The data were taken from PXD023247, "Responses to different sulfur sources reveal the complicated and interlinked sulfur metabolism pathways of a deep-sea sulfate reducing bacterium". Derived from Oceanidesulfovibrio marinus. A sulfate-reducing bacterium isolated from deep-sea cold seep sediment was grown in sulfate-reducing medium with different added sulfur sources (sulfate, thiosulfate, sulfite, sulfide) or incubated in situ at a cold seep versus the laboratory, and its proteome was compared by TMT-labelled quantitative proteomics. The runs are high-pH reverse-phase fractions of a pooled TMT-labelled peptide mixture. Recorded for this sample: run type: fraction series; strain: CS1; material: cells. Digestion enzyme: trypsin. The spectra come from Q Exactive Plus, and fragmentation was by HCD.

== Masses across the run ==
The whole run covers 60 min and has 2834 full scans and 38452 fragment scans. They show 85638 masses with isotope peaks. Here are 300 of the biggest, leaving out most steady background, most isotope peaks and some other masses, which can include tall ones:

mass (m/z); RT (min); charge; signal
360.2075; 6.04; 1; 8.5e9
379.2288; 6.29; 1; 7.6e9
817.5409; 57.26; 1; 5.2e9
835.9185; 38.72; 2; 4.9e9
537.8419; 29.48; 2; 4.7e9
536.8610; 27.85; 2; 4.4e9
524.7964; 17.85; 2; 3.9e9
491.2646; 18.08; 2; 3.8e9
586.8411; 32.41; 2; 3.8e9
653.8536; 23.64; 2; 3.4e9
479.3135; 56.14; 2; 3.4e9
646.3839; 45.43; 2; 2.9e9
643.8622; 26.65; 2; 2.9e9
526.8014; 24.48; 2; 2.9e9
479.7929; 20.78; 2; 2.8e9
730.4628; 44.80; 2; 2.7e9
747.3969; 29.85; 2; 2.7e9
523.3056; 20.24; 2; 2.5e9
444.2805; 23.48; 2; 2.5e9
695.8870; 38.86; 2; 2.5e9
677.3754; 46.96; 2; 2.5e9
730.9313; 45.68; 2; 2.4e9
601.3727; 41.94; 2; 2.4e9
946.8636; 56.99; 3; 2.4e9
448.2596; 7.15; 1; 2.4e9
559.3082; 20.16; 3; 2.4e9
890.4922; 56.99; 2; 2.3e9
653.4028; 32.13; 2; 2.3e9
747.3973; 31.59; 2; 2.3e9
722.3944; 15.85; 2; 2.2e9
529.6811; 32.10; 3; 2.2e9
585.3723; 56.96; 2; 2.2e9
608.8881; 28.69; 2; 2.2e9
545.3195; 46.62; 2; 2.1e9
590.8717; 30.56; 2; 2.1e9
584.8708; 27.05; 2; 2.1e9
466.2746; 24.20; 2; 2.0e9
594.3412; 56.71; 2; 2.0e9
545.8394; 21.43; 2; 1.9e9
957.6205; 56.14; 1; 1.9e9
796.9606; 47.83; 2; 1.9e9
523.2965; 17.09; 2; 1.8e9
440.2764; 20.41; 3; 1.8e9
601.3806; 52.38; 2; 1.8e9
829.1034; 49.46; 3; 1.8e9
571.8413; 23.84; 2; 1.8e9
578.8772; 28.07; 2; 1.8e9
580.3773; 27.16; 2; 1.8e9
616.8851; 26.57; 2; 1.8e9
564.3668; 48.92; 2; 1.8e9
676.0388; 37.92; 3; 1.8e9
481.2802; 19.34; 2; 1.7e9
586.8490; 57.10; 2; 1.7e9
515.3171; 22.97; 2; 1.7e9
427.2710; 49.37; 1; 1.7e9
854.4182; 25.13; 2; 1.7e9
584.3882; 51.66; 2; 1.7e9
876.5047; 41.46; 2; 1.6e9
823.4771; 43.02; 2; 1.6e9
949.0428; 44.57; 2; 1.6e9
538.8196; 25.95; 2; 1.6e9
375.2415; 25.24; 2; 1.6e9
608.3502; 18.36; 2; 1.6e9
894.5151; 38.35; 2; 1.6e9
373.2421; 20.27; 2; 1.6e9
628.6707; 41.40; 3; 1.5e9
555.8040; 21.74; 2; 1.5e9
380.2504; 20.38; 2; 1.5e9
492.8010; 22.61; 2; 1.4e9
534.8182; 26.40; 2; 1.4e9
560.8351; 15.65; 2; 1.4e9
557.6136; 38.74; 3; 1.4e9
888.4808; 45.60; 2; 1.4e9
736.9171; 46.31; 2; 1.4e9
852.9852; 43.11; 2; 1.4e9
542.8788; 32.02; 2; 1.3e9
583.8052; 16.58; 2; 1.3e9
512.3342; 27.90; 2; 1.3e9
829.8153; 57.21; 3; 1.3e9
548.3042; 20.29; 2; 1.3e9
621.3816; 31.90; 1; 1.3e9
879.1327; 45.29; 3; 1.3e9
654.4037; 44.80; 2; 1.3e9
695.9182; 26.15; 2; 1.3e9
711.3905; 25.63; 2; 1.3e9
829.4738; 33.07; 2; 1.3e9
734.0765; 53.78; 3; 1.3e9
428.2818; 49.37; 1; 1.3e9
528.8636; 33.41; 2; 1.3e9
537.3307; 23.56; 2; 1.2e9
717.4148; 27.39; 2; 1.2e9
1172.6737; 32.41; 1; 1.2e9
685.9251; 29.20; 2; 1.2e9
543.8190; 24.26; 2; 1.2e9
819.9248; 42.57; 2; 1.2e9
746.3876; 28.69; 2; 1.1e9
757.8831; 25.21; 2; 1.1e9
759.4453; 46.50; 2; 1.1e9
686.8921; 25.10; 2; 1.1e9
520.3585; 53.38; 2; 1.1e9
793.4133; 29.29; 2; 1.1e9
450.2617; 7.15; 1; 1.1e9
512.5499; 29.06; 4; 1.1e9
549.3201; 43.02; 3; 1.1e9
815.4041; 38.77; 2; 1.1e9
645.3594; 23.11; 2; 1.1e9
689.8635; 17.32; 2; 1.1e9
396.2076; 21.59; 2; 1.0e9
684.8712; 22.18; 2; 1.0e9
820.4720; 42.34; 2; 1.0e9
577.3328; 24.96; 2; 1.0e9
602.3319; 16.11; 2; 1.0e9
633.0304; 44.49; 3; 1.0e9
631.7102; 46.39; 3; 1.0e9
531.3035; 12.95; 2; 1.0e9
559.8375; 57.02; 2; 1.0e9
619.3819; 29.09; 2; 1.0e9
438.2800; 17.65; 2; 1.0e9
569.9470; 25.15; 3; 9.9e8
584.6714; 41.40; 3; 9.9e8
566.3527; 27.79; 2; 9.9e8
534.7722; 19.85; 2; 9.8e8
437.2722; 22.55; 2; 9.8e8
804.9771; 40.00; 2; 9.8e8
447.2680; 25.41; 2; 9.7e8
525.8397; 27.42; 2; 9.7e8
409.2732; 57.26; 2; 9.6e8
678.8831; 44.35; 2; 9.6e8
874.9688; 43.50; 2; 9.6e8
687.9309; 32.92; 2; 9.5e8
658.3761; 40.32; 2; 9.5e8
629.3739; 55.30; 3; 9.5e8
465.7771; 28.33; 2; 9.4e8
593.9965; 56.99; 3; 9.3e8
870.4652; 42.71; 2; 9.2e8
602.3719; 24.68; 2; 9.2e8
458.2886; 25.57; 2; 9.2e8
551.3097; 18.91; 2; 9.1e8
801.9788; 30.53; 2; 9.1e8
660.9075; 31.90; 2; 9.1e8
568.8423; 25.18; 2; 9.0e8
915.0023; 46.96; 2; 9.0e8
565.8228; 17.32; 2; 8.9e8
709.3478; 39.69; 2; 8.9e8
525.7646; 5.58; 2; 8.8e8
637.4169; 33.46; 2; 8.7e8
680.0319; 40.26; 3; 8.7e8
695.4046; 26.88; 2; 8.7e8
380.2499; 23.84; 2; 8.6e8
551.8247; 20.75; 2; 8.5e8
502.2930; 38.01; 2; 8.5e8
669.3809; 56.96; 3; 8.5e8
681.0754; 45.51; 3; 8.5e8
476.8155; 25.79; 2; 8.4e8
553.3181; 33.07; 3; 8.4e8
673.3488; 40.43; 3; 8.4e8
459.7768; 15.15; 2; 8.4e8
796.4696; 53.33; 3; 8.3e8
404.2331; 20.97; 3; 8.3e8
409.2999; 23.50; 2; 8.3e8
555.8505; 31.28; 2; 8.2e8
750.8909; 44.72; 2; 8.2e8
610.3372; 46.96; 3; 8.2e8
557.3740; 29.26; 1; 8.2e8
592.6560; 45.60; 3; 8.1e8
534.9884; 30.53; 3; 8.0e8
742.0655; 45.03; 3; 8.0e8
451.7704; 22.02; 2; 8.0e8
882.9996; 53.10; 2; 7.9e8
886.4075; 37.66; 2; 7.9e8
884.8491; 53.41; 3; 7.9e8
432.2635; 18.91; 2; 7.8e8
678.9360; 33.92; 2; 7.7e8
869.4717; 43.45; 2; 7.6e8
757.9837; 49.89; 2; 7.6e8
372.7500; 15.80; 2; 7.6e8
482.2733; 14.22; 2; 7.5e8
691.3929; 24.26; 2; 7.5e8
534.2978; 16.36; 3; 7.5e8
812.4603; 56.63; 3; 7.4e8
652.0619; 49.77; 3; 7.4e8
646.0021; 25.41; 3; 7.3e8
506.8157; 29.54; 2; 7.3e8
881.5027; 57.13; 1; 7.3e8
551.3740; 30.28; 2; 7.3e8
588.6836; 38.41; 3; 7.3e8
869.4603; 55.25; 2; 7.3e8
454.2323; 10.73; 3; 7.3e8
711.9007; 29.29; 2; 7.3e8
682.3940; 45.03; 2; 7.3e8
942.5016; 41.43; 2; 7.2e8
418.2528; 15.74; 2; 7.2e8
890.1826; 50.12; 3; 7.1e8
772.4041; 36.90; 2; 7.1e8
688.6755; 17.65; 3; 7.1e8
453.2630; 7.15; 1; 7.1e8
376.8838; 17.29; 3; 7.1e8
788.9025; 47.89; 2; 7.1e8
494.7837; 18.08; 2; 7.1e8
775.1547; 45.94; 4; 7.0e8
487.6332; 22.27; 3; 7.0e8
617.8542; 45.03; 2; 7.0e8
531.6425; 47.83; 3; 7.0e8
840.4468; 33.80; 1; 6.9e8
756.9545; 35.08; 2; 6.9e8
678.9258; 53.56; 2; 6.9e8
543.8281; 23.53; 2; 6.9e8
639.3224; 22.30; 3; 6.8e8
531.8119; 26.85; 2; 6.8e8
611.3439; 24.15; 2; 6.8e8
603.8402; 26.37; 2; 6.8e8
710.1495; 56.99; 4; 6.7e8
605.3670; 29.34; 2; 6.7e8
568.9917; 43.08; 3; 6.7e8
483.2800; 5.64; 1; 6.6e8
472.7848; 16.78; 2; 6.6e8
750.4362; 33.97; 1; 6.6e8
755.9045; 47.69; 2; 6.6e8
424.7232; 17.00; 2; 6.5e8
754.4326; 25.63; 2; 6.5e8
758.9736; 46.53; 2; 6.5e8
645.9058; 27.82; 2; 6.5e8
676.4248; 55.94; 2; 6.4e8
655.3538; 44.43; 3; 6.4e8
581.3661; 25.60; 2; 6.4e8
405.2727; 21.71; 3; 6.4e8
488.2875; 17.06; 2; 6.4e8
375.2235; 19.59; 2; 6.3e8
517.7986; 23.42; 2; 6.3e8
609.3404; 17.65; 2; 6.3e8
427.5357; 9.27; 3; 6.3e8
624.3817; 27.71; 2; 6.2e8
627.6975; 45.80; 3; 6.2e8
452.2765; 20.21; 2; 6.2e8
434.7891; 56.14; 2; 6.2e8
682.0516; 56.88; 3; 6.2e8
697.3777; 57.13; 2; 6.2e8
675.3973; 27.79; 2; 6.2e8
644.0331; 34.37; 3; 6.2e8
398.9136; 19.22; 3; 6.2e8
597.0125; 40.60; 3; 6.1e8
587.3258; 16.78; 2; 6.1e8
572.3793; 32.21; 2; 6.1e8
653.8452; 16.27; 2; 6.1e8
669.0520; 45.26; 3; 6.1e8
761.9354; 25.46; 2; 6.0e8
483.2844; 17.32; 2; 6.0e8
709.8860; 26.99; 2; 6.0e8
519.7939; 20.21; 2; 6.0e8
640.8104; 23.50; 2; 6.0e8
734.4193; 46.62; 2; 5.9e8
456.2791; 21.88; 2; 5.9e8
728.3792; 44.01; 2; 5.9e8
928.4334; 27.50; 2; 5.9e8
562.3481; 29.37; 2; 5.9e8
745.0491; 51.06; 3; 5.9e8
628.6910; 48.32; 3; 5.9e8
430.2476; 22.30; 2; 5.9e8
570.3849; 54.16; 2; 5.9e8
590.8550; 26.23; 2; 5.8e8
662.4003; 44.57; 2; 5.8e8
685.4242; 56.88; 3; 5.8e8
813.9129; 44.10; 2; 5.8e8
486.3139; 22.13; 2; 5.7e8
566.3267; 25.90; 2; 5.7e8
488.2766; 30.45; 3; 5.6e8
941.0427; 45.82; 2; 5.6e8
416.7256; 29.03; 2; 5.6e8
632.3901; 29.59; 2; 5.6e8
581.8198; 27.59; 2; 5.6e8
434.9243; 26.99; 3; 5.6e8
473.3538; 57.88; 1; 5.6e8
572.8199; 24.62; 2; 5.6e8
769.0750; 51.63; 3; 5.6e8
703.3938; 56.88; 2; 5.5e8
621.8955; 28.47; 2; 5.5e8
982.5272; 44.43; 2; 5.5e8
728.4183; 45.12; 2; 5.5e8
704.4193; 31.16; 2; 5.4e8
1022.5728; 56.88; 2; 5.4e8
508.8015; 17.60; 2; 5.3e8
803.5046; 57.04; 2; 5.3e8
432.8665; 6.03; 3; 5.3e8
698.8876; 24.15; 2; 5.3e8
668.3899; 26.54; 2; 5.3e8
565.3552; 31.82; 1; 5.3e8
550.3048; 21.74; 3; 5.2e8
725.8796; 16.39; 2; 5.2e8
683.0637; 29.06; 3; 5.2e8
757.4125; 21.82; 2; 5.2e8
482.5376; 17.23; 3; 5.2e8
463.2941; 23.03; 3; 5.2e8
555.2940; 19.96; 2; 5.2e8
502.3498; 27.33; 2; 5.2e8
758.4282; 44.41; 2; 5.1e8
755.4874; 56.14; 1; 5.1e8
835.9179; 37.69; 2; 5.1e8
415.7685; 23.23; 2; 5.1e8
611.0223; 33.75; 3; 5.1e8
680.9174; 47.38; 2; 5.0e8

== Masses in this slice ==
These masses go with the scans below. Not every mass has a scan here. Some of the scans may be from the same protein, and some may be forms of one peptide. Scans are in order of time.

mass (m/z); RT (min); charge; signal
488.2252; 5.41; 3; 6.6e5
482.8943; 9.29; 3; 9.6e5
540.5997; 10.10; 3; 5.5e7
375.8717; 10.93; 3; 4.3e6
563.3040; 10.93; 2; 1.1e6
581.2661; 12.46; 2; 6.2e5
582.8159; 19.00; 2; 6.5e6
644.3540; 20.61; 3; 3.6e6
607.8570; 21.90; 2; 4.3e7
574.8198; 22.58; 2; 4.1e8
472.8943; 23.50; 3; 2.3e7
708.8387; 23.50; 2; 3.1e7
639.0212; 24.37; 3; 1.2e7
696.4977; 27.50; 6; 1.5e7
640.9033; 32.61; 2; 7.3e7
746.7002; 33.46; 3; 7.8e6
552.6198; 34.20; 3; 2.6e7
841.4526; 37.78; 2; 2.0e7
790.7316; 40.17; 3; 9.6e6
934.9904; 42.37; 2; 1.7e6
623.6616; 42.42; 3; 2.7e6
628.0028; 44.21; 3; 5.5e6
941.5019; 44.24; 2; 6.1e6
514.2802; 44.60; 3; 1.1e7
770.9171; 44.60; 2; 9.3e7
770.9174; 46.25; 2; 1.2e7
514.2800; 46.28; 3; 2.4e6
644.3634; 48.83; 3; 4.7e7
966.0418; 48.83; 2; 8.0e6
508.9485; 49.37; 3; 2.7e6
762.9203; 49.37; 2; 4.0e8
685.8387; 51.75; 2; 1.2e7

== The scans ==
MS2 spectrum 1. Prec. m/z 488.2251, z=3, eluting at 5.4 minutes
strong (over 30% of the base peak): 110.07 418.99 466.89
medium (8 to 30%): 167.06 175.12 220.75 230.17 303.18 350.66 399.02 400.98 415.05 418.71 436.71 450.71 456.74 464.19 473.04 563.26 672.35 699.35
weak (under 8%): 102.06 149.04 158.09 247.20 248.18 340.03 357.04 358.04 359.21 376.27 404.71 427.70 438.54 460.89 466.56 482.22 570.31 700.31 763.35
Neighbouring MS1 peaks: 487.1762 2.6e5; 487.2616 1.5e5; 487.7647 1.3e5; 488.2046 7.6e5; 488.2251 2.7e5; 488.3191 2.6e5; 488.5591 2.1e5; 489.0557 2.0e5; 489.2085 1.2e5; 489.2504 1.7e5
Assignment: (tmt)-EQM(ox)EHVC(cam)ER [99%]
Protein: Universal stress protein (DQK91_15740, A0A6P1ZDY6)
Assigned peaks: imm(E) 102.06, imm(H) 110.07, y1-NH3 158.09, y1 175.12, cleaved tag 230.17, y5 2+ 350.66, b1 359.21, b5 2+ 450.71, y3 464.19, precursor-CH4SO 3+ 466.89, precursor-H2O 3+ 482.22, y4 563.26, b3-CH4SO 570.31, b4-CH4SO 699.35, y5 700.31, b4 763.35

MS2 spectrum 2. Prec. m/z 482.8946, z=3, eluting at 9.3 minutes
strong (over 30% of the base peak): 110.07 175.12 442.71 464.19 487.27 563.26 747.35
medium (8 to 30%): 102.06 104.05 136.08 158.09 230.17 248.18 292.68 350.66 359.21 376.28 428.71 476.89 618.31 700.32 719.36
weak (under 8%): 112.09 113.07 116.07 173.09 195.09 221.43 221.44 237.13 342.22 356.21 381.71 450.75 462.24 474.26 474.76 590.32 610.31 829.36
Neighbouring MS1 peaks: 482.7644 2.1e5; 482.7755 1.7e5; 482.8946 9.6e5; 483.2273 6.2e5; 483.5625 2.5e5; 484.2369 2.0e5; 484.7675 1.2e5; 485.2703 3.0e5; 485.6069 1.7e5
Relative to scan 1, the neutral mass is about 15.99 Da lighter. The peaks in common include scan 1's b1, y1, y3, y4, y5 and y5 2+. Shifted by that mass, divided by the ion's charge: scan 1's b4 to 747.35, b5 2+ to 442.71.
Assignment: (tmt)-EQMEHVC(cam)ER [99%]
Protein: Universal stress protein (DQK91_15740, A0A6P1ZDY6)
Assigned peaks: imm(E) 102.06, imm(M) 104.05, imm(H) 110.07, imm(R-NH3) 112.09, y1-NH3 158.09, y1 175.12, cleaved tag 230.17, internal HV 237.13, y5 2+ 350.66, b1 359.21, b5 2+ 442.71, y3 464.19, precursor-H2O 3+ 476.89, b2 487.27, y4 563.26, a3 590.32, b3 618.31, y5 700.32, a4 719.36, b4 747.35, y6 829.36

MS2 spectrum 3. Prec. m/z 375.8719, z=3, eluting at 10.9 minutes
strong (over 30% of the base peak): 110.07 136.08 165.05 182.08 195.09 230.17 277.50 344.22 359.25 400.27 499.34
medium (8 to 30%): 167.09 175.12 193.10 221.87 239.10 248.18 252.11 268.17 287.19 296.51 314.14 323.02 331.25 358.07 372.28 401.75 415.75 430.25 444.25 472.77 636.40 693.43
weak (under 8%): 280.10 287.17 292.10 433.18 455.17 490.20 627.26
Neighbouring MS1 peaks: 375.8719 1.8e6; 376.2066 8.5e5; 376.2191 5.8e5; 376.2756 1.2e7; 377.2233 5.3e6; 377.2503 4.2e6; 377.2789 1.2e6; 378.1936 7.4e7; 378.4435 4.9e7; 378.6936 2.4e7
Assignment: (tmt)-GIVHGHGGY [99%]
Protein: Acetate--CoA ligase (acs, A0ABX6NGL9)
Assigned peaks: imm(H) 110.07, imm(Y) 136.08, internal HG-CO 167.09, y1 182.08, internal HG 195.09, cleaved tag 230.17, y2 239.10, internal GHG 252.11, b1 287.19, y6 2+ 314.14, a2 372.28, b2 400.27, b6 2+ 415.75, y4 433.18, b7 2+ 444.25, b8 2+ 472.77, y5 490.20, b3 499.34, y6 627.26, b4 636.40, b5 693.43

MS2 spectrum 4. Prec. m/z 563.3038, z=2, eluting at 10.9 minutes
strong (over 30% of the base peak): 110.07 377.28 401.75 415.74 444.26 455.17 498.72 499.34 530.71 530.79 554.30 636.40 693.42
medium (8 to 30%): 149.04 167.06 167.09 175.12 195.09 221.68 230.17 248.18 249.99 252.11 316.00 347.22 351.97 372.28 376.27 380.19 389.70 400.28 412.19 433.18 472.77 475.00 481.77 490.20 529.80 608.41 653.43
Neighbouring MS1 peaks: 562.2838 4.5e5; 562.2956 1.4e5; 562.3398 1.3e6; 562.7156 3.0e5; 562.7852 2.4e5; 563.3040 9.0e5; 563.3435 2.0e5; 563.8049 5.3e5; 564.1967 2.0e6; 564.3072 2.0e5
Same neutral mass as scan 3, at another charge and at about the same time. Shared peaks include scan 3's b3, b4, b5, b6 2+, b7 2+, b8 2+, y4 and y5.
Assignment: (tmt)-GIVHGHGGY [99%]
Protein: Acetate--CoA ligase (acs, A0ABX6NGL9)
Assigned peaks: imm(H) 110.07, cleaved tag 230.17, internal GHG 252.11, b5 2+ 347.22, a2 372.28, b2 400.28, b6 2+ 415.74, y4 433.18, b7 2+ 444.26, b8 2+ 472.77, y5 490.20, b3 499.34, precursor-H2O 2+ 554.30, a4 608.41, b4 636.40, b5 693.42

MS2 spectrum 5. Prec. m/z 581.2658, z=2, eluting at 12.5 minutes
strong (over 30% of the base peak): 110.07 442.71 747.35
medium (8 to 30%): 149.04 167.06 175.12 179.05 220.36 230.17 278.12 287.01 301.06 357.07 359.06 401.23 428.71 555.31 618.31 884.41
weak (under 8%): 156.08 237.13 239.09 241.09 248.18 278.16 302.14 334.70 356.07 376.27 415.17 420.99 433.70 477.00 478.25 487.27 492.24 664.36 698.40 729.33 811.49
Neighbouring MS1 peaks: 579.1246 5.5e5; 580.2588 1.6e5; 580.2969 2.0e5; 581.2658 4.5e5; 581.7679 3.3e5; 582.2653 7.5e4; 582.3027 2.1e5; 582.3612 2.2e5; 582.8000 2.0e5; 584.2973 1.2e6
Relative to scan 2, the neutral mass is about 285.14 Da lighter. The peaks in common include that scan's b2, b3, b4 and b5 2+. Moved by the same mass: scan 2's y3 to 179.05 (y1 here), y4 to 278.12 (y2 here), y5 to 415.17 (y3 here).
Assignment: (tmt)-EQMEHVC(cam) [90%]
Protein: Universal stress protein (DQK91_15740, A0A6P1ZDY6)
Assigned peaks: imm(H) 110.07, y1 179.05, cleaved tag 230.17, internal HV 237.13, y2 278.12, y3 415.17, b5 2+ 442.71, b2 487.27, b6 2+ 492.24, b3 618.31, b4 747.35, b5 884.41

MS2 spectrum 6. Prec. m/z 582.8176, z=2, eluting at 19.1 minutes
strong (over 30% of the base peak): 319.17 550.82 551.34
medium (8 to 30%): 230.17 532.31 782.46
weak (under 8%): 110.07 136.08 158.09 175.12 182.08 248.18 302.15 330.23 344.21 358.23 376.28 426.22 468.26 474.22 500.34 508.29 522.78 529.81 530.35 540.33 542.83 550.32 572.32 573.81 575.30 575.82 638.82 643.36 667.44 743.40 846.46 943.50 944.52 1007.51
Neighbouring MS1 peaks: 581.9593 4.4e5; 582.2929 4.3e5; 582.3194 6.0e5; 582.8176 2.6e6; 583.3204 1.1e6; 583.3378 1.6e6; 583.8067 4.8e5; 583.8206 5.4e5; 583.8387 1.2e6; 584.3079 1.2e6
Assignment: (tmt)-QM(ox)IIDSGR [90%]
Protein: C4-dicarboxylate ABC transporter (DQK91_02275, A0A6P1ZQB6)
Assigned peaks: y1-NH3 158.09, y1 175.12, cleaved tag 230.17, y3-NH3 302.15, y3 319.17, a1 330.23, b1 358.23, precursor-CH4SO 2+ 550.82, precursor-H2O 2+ 573.81, b4-CH4SO 667.44, y7-CH4SO 743.40, b5-CH4SO 782.46, b5 846.46

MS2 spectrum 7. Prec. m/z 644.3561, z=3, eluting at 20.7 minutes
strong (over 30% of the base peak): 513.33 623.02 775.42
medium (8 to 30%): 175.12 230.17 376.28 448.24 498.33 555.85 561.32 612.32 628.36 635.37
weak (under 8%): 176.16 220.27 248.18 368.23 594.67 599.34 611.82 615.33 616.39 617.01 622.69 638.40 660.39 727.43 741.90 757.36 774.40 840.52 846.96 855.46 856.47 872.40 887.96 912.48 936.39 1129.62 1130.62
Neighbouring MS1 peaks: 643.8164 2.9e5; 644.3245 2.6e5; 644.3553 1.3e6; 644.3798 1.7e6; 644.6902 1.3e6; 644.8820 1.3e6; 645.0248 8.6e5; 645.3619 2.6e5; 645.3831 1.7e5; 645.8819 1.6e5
Assignment: (tmt)-M(ox)QNSDDK(tmt)PGVPLR [90%]
Protein: Acetate--CoA ligase (acs, A0ABX6NGL9)
Assigned peaks: y1 175.12, cleaved tag 230.17, y3-NH3 368.23, y7 2+ 498.33, y8 2+ 555.85, precursor-CH4SO 3+ 623.02, y6 638.40, b6-CH4SO 872.40, b6 936.39

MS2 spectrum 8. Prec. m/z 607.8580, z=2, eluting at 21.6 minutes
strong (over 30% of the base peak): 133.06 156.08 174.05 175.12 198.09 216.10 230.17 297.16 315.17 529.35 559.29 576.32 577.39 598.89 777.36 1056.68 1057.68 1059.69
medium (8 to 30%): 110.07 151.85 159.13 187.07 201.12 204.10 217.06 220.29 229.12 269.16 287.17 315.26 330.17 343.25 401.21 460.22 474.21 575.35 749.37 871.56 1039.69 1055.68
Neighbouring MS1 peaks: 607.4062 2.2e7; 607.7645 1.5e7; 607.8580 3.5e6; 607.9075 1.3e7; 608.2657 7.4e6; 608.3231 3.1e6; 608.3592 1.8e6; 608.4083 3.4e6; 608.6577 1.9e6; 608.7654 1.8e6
Assignment: (tmt)-QLSANSPLR [60%]
Protein: C4-dicarboxylate ABC transporter (DQK91_02275, A0A6P1ZQB6), if the peptide is right
Assigned peaks: y1 175.12, cleaved tag 230.17

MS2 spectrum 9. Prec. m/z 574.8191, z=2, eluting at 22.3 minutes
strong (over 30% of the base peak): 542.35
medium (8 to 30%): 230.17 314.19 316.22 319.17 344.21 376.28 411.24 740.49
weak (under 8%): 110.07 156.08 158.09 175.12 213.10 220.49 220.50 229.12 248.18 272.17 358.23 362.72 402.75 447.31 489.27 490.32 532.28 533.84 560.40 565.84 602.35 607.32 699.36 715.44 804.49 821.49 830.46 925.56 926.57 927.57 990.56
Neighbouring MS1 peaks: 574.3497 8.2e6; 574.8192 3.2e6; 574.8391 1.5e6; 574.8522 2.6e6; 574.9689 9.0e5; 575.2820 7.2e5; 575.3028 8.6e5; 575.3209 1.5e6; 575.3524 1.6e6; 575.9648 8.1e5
Relative to scan 6, this peptide measures about 16.00 Da lighter. Shared peaks include scan 6's b1, y1 and y3. Shifted by that mass: scan 6's b5 to 830.46.
Assignment: (tmt)-QMIIDSGR [90%]
Protein: C4-dicarboxylate ABC transporter (DQK91_02275, A0A6P1ZQB6)
Assigned peaks: y1-NH3 158.09, y1 175.12, cleaved tag 230.17, y3 319.17, b1 358.23, b2 489.27, b3 602.35, b4 715.44, b5 830.46

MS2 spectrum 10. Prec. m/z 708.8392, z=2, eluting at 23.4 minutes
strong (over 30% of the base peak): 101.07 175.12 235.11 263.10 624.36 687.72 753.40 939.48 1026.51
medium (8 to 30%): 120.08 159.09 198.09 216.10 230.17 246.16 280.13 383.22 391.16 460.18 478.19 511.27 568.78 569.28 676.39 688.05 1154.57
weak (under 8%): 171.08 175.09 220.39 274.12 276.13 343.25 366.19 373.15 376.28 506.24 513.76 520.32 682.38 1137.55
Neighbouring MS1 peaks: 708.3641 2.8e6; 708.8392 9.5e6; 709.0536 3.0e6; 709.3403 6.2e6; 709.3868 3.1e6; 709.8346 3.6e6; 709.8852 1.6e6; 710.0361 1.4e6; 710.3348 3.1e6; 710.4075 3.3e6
Assignment: DFQSWELQHAR [99%]
Protein: Universal stress protein (DQK91_15740, A0A6P1ZDY6)
Assigned peaks: imm(Q) 101.07, imm(F) 120.08, imm(W) 159.09, y1 175.12, internal QS-H2O 198.09, internal QS 216.10, a2 235.11, y2 246.16, b2 263.10, internal SW 274.12, internal FQ 276.13, y3-NH3 366.19, b3-H2O 373.15, y3 383.22, b3 391.16, b4-H2O 460.18, b4 478.19, y4 511.27, y8 2+ 513.76, y9-H2O 2+ 568.78, y9-NH3 2+ 569.28, y5 624.36, y6 753.40, y7 939.48, y8 1026.51, y9-NH3 1137.55, y9 1154.57

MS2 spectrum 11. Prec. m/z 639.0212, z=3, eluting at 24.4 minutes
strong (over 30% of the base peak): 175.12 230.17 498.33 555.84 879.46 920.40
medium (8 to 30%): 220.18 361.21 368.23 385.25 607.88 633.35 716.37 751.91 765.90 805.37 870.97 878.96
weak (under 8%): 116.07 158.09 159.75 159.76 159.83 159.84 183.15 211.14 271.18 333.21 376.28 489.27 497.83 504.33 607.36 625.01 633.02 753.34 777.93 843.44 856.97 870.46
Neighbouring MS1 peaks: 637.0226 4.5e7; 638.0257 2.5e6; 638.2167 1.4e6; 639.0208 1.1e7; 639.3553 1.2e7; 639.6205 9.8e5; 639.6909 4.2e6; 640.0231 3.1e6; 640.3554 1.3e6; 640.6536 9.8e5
Compared with scan 7, the neutral mass is about 16.00 Da lighter. The peaks in common include scan 7's y1, y7 2+ and y8 2+. Moved by the same mass: that scan's b6 to 920.40.
Assignment: (tmt)-MQNSDDK(tmt)PGVPLR [99%]
Protein: Acetate--CoA ligase (acs, A0ABX6NGL9)
Assigned peaks: y1-NH3 158.09, y1 175.12, internal PL-CO 183.15, internal PL 211.14, cleaved tag 230.17, y5 2+ 271.18, a1 333.21, b1 361.21, y3-NH3 368.23, y3 385.25, b2 489.27, y7 2+ 498.33, y8 2+ 555.84, precursor-H2O 3+ 633.02, precursor-NH3 3+ 633.35, b9 2+ 716.37, b10 2+ 765.90, y12 2+ 777.93, b5 805.37, b12 2+ 870.97, b6 920.40

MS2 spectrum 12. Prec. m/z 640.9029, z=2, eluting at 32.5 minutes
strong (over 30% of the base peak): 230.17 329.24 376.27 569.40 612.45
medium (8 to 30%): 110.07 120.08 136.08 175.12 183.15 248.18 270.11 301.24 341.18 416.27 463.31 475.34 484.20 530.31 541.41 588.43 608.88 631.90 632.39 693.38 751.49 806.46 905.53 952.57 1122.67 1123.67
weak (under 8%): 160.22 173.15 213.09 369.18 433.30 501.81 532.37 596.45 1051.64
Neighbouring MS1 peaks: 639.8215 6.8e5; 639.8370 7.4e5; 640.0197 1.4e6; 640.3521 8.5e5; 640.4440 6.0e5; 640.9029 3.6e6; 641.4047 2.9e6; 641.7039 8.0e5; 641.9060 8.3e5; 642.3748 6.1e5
Assignment: (tmt)-VSNYIVK(tmt) [99%]
Protein: Response regulator (DQK91_15545, A0A6P1ZEN5)
Assigned peaks: imm(Y) 136.08, cleaved tag 230.17, a1 301.24, b1 329.24, y1 376.27, b2 416.27, y2 475.34, b3 530.31, y3 588.43, precursor-H2O 2+ 631.90, precursor-NH3 2+ 632.39, b4 693.38, y4 751.49, b5 806.46, b6 905.53, y6 952.57

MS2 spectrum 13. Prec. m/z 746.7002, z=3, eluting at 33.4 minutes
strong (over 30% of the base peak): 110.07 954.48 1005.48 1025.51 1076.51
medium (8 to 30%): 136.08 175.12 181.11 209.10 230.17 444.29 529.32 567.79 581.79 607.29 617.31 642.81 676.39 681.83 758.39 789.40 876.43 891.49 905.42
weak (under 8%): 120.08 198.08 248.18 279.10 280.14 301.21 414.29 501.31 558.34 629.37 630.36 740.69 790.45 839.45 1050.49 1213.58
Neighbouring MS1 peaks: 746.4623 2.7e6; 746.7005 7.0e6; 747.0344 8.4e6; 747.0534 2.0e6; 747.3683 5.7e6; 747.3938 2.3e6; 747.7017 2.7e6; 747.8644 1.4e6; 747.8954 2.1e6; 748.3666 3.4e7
Assignment: (tmt)-AIDFYDAHAESC(cam)QGGVIR [99%]
Protein: Rubrerythrin (DQK91_21470, A0A6P1ZEA9)
Assigned peaks: imm(H) 110.07, imm(F) 120.08, imm(Y) 136.08, y1 175.12, internal AH-CO 181.11, internal AH 209.10, cleaved tag 230.17, internal YD 279.10, internal AHA 280.14, b1 301.21, b2 414.29, y4 444.29, y5 501.31, b3 529.32, b8 2+ 581.79, y11 2+ 607.29, b9 2+ 617.31, y6 629.37, y12 2+ 642.81, b4 676.39, b10 2+ 681.83, precursor-H2O 3+ 740.69, y7 789.40, b5 839.45, y8 876.43, b6 954.48, y9 1005.48, b7 1025.51, y10 1076.51, y11 1213.58

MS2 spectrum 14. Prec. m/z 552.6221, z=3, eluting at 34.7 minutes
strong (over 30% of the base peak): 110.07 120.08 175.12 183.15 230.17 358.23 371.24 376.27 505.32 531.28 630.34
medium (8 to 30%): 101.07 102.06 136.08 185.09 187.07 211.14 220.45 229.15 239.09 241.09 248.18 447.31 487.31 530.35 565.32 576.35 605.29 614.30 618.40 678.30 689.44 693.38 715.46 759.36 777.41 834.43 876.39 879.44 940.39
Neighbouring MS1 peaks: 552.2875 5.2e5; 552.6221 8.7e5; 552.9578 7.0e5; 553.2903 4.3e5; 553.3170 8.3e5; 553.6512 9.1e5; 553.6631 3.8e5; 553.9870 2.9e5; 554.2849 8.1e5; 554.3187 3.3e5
Assignment: (tmt)-WDVFGEQGHPVR [99%]
Protein: DUF853 family protein (E8L03_16895, A0ABX6NJV7)
Assigned peaks: imm(Q) 101.07, imm(E) 102.06, imm(H) 110.07, imm(F) 120.08, y1 175.12, cleaved tag 230.17, y3 371.24, b2 531.28, y5 565.32, b3 630.34, y6 693.38, b4 777.41, b5 834.43, y8 879.44

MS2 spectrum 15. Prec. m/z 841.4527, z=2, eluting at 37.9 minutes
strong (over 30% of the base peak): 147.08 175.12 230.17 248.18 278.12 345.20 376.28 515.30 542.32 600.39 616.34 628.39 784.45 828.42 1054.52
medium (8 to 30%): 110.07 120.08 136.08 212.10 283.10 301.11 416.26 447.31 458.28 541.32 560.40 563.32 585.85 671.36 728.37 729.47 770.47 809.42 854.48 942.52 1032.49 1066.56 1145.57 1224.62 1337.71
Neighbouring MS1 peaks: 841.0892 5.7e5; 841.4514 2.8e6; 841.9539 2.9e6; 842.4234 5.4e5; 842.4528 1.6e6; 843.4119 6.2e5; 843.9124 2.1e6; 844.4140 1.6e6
Assignment: (tmt)-DLGIPEPDAEQLR [99%]
Protein: Glycerol dehydrogenase (DQK91_18100, A0A6P1ZBV2)
Assigned peaks: y1 175.12, cleaved tag 230.17, b1 345.20, y3 416.26, b2 458.28, b3 515.30, a4 600.39, y5 616.34, b4 628.39, y7 828.42, b6 854.48, y9 1054.52, b8 1066.56, y11 1224.62, y12 1337.71

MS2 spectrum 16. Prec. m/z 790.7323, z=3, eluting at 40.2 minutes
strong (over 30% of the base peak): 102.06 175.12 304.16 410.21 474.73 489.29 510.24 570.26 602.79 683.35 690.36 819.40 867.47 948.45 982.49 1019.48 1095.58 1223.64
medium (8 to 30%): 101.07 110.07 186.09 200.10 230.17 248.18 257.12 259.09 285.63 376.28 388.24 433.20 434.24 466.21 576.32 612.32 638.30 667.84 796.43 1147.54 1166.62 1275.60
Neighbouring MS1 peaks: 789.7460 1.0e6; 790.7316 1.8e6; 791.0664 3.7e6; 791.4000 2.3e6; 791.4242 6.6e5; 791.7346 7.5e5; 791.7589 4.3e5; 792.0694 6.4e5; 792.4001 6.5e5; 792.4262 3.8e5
Assignment: (tmt)-SATSNEEAQGAIDALLHEER [99%]
Protein: Acetate--CoA ligase (acs, A0ABX6NGL9)
Assigned peaks: imm(Q) 101.07, imm(E) 102.06, imm(H) 110.07, y1 175.12, internal QG 186.09, internal AQ 200.10, cleaved tag 230.17, internal AQG 257.12, internal EE 259.09, y4 2+ 285.63, y2 304.16, b2 388.24, y3 433.20, y7 2+ 434.24, b3 489.29, y4 570.26, b4 576.32, y11 2+ 612.32, y12-NH3 2+ 667.84, y5 683.35, b5 690.36, y6 796.43, b6 819.40, y7 867.47, b7 948.45, y8 982.49, b8 1019.48, y9 1095.58, b9 1147.54, y10 1166.62, y11 1223.64, b11 1275.60

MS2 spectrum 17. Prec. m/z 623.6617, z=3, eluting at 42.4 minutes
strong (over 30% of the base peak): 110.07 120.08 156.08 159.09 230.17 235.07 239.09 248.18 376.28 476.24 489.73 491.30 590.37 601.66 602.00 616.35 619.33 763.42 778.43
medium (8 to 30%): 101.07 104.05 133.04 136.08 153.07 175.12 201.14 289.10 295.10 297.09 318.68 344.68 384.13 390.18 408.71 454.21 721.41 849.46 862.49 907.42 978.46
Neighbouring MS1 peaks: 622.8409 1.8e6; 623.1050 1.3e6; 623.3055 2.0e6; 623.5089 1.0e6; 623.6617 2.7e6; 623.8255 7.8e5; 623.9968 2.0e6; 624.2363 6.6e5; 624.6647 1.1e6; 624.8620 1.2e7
Assignment: (tmt)-EM(ox)LC(cam)QALGMVDK(tmt) [99%]
Protein: Rubrerythrin (DQK91_21470, A0A6P1ZEA9)
Assigned peaks: imm(Q) 101.07, imm(M) 104.05, imm(C(cam)) 133.04, cleaved tag 230.17, y1 376.28, y2 491.30, y3 590.37, b3 619.33, y4 721.41, y5 778.43, b5 907.42, b6 978.46

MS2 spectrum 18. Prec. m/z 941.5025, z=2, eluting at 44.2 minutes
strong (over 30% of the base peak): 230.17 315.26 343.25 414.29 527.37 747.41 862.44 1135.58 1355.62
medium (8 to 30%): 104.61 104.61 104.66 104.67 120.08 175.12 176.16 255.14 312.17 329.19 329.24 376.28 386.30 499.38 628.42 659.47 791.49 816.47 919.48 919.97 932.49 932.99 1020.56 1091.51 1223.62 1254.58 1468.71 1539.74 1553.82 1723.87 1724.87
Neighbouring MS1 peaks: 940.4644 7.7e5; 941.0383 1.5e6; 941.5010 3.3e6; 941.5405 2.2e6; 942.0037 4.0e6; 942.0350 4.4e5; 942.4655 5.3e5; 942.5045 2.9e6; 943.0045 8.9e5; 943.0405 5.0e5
Assignment: (tmt)-LAITYNDDGTFIGPR [99%]
Protein: Glycerol dehydrogenase (DQK91_18100, A0A6P1ZBV2)
Assigned peaks: imm(F) 120.08, y1 175.12, cleaved tag 230.17, y2-NH3 255.14, y3-NH3 312.17, a1 315.26, y3 329.19, b1 343.25, a2 386.30, b2 414.29, a3 499.38, b3 527.37, b4 628.42, y7 747.41, b5 791.49, y8 862.44, precursor-H2O 2+ 932.49, precursor-NH3 2+ 932.99, b7 1020.56, y10 1091.51, b8 1135.58, y11 1254.58, y12 1355.62, y13 1468.71, y14 1539.74

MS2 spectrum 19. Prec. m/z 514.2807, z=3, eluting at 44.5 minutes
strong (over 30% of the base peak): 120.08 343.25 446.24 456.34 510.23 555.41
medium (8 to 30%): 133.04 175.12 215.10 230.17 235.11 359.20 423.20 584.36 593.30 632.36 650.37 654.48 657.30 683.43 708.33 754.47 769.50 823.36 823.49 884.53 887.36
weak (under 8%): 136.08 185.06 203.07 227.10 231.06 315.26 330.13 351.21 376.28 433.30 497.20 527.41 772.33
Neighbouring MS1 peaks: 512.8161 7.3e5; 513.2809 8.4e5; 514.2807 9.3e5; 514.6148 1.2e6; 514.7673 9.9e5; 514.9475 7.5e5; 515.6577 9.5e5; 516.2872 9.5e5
Assignment: (tmt)-ILVVDDFSTM(ox)R [99%]
Protein: Response regulator (DQK91_15545, A0A6P1ZEN5)
Assigned peaks: imm(F) 120.08, y1 175.12, internal DD-CO 203.07, internal VD 215.10, cleaved tag 230.17, internal DD 231.06, internal FS 235.11, a1 315.26, internal VDD 330.13, b1 343.25, y3-CH4SO 359.20, y3 423.20, y4-CH4SO 446.24, b2 456.34, y4 510.23, a3 527.41, b3 555.41, y5-CH4SO 593.30, b4 654.48, y5 657.30, y6-CH4SO 708.33, b5 769.50, y6 772.33, y7-CH4SO 823.36, b6 884.53, y7 887.36

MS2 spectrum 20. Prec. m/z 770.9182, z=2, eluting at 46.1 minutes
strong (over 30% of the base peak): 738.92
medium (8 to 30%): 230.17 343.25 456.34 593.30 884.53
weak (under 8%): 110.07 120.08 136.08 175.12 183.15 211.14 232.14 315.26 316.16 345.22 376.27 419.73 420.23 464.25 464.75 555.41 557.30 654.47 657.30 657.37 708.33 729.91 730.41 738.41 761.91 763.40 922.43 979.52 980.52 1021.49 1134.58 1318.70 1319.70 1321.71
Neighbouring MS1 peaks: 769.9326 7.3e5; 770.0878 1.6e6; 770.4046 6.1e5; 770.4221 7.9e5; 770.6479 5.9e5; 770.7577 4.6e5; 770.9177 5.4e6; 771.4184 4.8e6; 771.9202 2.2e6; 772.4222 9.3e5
The same neutral mass as scan 19, at another charge, but 2 min later. Shared peaks include scan 19's b1, b2, b3, b4, b6, y1 and y5.
Assignment: (tmt)-ILVVDDFSTM(ox)R [99%]
Protein: Response regulator (DQK91_15545, A0A6P1ZEN5)
Assigned peaks: imm(F) 120.08, y1 175.12, cleaved tag 230.17, a1 315.26, b1 343.25, b2 456.34, b3 555.41, y5-CH4SO 593.30, b4 654.47, y5 657.30, y6-CH4SO 708.33, precursor-CH4SO 2+ 738.92, precursor-H2O 2+ 761.91, b6 884.53, y8-CH4SO 922.43, y9-CH4SO 1021.49, y10-CH4SO 1134.58

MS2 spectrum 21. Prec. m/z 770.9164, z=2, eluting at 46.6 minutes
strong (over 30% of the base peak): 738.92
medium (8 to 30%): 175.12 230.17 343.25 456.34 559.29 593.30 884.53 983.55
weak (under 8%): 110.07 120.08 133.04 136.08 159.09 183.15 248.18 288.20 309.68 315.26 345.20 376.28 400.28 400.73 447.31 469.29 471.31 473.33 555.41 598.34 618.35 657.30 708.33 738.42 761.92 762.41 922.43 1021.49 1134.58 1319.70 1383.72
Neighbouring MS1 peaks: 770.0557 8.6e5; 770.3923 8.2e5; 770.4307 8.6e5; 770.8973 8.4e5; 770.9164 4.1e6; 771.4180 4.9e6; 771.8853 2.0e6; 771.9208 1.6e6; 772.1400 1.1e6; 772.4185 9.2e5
Same neutral mass as scan 19, at another charge, but 2 min later. Recurring here: that scan's b1, b2, b3, b6, y1 and y5.
Assignment: (tmt)-ILVVDDFSTM(ox)R [99%]
Protein: Response regulator (DQK91_15545, A0A6P1ZEN5)
Assigned peaks: imm(F) 120.08, y1 175.12, cleaved tag 230.17, a1 315.26, b1 343.25, b2 456.34, b3 555.41, y5-CH4SO 593.30, y5 657.30, y6-CH4SO 708.33, precursor-CH4SO 2+ 738.92, precursor-H2O 2+ 761.92, precursor-H2O 2+ iso1 762.41, b6 884.53, y8-CH4SO 922.43, y9-CH4SO 1021.49, y10-CH4SO 1134.58

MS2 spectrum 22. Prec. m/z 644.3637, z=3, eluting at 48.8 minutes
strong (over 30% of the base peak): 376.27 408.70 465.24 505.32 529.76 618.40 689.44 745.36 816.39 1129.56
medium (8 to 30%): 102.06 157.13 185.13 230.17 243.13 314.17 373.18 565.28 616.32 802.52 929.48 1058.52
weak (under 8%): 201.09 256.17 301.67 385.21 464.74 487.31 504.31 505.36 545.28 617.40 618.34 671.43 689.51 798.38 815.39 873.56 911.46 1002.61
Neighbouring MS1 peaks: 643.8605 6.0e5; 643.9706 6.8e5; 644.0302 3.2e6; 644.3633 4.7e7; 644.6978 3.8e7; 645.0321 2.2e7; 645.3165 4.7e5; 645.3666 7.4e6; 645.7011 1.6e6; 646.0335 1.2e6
Assignment: (tmt)-GEEAEALEAIALEK(tmt) [99%]
Protein: Trk system potassium uptake protein TrkA (trkA, A0A6P1ZLZ6)
Assigned peaks: imm(E) 102.06, internal AL-CO 157.13, internal AL 185.13, internal EA 201.09, cleaved tag 230.17, internal LE 243.13, internal AIA 256.17, internal EAL 314.17, y1 376.27, internal AEAL 385.21, y2-H2O 487.31, y2 505.32, b3 545.28, b4 616.32, y3 618.40, y4-H2O 671.43, y4 689.44, b5 745.36, b6-H2O 798.38, y5 802.52, b6 816.39, y6 873.56, b7-H2O 911.46, b7 929.48, y7 1002.61, b8 1058.52, b9 1129.56

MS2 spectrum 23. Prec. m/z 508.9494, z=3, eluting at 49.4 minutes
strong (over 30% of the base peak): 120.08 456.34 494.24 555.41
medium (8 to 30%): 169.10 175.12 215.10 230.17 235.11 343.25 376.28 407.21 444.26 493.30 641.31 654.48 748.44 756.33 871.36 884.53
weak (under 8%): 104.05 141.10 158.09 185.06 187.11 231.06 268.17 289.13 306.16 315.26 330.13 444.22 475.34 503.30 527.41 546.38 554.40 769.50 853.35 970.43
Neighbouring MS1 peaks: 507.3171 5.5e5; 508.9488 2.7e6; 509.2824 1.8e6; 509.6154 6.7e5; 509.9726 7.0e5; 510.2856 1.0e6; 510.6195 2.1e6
Relative to scan 21, this peptide measures about 15.99 Da lighter. The peaks in common include that scan's b1, b2, b3, b6 and y1. Shifted by that mass: that scan's y5 to 641.31.
Assignment: (tmt)-ILVVDDFSTMR [99%]
Protein: Response regulator (DQK91_15545, A0A6P1ZEN5)
Assigned peaks: imm(M) 104.05, imm(F) 120.08, y1-NH3 158.09, y1 175.12, internal VD-CO 187.11, internal VD 215.10, cleaved tag 230.17, internal DD 231.06, internal FS 235.11, y2-NH3 289.13, y2 306.16, a1 315.26, internal VDD 330.13, b1 343.25, y3 407.21, b2 456.34, y4 494.24, a3 527.41, b3 555.41, y5 641.31, b4 654.48, y6 756.33, b5 769.50, y7-H2O 853.35, y7 871.36, b6 884.53, y8 970.43

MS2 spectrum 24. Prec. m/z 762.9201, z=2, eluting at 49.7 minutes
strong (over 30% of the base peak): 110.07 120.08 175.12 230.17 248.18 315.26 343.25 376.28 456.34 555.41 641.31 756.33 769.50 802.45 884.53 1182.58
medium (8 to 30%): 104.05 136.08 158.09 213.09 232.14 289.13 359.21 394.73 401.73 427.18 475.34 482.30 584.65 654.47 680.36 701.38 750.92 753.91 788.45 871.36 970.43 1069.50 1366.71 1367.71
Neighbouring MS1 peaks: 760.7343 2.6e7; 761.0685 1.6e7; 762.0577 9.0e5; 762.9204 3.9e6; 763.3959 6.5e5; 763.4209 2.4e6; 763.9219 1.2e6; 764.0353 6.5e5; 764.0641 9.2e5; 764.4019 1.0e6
The same neutral mass as scan 23, in a different charge state and at about the same time. The peaks in common include that scan's b4, b5, b6, y1, y5, y6, y7 and y8.
Assignment: (tmt)-ILVVDDFSTMR [99%]
Protein: Response regulator (DQK91_15545, A0A6P1ZEN5)
Assigned peaks: imm(M) 104.05, imm(F) 120.08, y1-NH3 158.09, y1 175.12, cleaved tag 230.17, y2-NH3 289.13, a1 315.26, b1 343.25, y7-H2O 2+ 427.18, b2 456.34, b3 555.41, y5 641.31, b4 654.47, precursor-H2O 2+ 753.91, y6 756.33, b5 769.50, y7 871.36, b6 884.53, y8 970.43, y9 1069.50, y10 1182.58

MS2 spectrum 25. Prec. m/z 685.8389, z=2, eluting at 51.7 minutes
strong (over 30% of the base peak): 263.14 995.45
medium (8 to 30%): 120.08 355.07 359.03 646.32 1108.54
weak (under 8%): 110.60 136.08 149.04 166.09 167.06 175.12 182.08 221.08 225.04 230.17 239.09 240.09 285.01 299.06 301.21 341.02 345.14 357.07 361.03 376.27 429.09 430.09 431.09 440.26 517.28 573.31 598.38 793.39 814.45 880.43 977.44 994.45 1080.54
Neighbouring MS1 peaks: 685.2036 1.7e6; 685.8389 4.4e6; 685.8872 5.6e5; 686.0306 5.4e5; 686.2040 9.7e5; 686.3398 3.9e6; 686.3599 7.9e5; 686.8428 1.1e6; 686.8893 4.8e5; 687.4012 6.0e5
Assignment: (tmt)-ASEEFSDLPF [99%]
Protein: Response regulator (DQK91_15545, A0A6P1ZEN5)
Assigned peaks: imm(F) 120.08, y1 166.09, cleaved tag 230.17, y2 263.14, b1 301.21, b3 517.28, b4 646.32, b5 793.39, b6 880.43, b7-H2O 977.44, b7 995.45, a8 1080.54, b8 1108.54

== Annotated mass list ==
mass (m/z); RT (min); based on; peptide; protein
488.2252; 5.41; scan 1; (tmt)-EQM(ox)EHVC(cam)ER; Universal stress protein (A0A6P1ZDY6)
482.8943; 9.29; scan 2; (tmt)-EQMEHVC(cam)ER; Universal stress protein (A0A6P1ZDY6)
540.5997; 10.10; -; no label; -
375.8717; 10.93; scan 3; (tmt)-GIVHGHGGY; acs
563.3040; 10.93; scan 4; (tmt)-GIVHGHGGY; acs
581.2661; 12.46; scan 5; (tmt)-EQMEHVC(cam); Universal stress protein (A0A6P1ZDY6)
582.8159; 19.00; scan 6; (tmt)-QM(ox)IIDSGR; C4-dicarboxylate ABC transporter (A0A6P1ZQB6)
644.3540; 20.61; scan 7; (tmt)-M(ox)QNSDDK(tmt)PGVPLR; acs
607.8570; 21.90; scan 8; (tmt)-QLSANSPLR (uncertain); C4-dicarboxylate ABC transporter (A0A6P1ZQB6), if the peptide is right
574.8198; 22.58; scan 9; (tmt)-QMIIDSGR; C4-dicarboxylate ABC transporter (A0A6P1ZQB6)
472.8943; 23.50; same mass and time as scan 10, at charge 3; DFQSWELQHAR; Universal stress protein (A0A6P1ZDY6)
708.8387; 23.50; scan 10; DFQSWELQHAR; Universal stress protein (A0A6P1ZDY6)
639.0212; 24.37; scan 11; (tmt)-MQNSDDK(tmt)PGVPLR; acs
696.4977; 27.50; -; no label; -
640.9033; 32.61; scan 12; (tmt)-VSNYIVK(tmt); Response regulator (A0A6P1ZEN5)
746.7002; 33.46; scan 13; (tmt)-AIDFYDAHAESC(cam)QGGVIR; Rubrerythrin (A0A6P1ZEA9)
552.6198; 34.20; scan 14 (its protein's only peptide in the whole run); (tmt)-WDVFGEQGHPVR; DUF853 family protein (A0ABX6NJV7) (rests on one peptide)
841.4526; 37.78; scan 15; (tmt)-DLGIPEPDAEQLR; Glycerol dehydrogenase (A0A6P1ZBV2)
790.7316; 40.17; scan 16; (tmt)-SATSNEEAQGAIDALLHEER; acs
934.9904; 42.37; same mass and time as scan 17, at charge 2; (tmt)-EM(ox)LC(cam)QALGMVDK(tmt); Rubrerythrin (A0A6P1ZEA9)
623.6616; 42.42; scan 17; (tmt)-EM(ox)LC(cam)QALGMVDK(tmt); Rubrerythrin (A0A6P1ZEA9)
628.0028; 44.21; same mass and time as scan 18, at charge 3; (tmt)-LAITYNDDGTFIGPR; Glycerol dehydrogenase (A0A6P1ZBV2)
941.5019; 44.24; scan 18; (tmt)-LAITYNDDGTFIGPR; Glycerol dehydrogenase (A0A6P1ZBV2)
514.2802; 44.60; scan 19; (tmt)-ILVVDDFSTM(ox)R; Response regulator (A0A6P1ZEN5)
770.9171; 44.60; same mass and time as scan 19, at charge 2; (tmt)-ILVVDDFSTM(ox)R; Response regulator (A0A6P1ZEN5)
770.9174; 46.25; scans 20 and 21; (tmt)-ILVVDDFSTM(ox)R; Response regulator (A0A6P1ZEN5)
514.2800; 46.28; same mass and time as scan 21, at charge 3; (tmt)-ILVVDDFSTM(ox)R; Response regulator (A0A6P1ZEN5)
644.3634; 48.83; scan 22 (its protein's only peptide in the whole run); (tmt)-GEEAEALEAIALEK(tmt); trkA (rests on one peptide)
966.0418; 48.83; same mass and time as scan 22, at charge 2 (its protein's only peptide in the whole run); (tmt)-GEEAEALEAIALEK(tmt); trkA (rests on one peptide)
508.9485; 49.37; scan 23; (tmt)-ILVVDDFSTMR; Response regulator (A0A6P1ZEN5)
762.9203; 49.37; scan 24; (tmt)-ILVVDDFSTMR; Response regulator (A0A6P1ZEN5)
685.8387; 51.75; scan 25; (tmt)-ASEEFSDLPF; Response regulator (A0A6P1ZEN5)

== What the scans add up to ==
- Scans 1, 2, 5 and 10: 3 peptides of Universal stress protein (DQK91_15740, A0A6P1ZDY6). These scans cover residues 61-80 of its 155 residues.
- Scans 3, 4, 7, 11 and 16: 3 peptides of Acetate--CoA ligase (acs, A0ABX6NGL9). These scans cover residues 1-33 and 298-306 of its 656 residues.
- Scans 12, 19, 20, 21, 23, 24 and 25: 3 peptides of Response regulator (DQK91_15545, A0A6P1ZEN5). These scans cover residues 9-19, 75-84 and 104-110 of its 126 residues.
- Scans 13 and 17: 2 peptides of Rubrerythrin (DQK91_21470, A0A6P1ZEA9). These scans cover residues 7-36 of its 171 residues.
- Scans 15 and 18: 2 peptides of Glycerol dehydrogenase (DQK91_18100, A0A6P1ZBV2). These scans cover residues 126-140 and 310-322 of its 368 residues.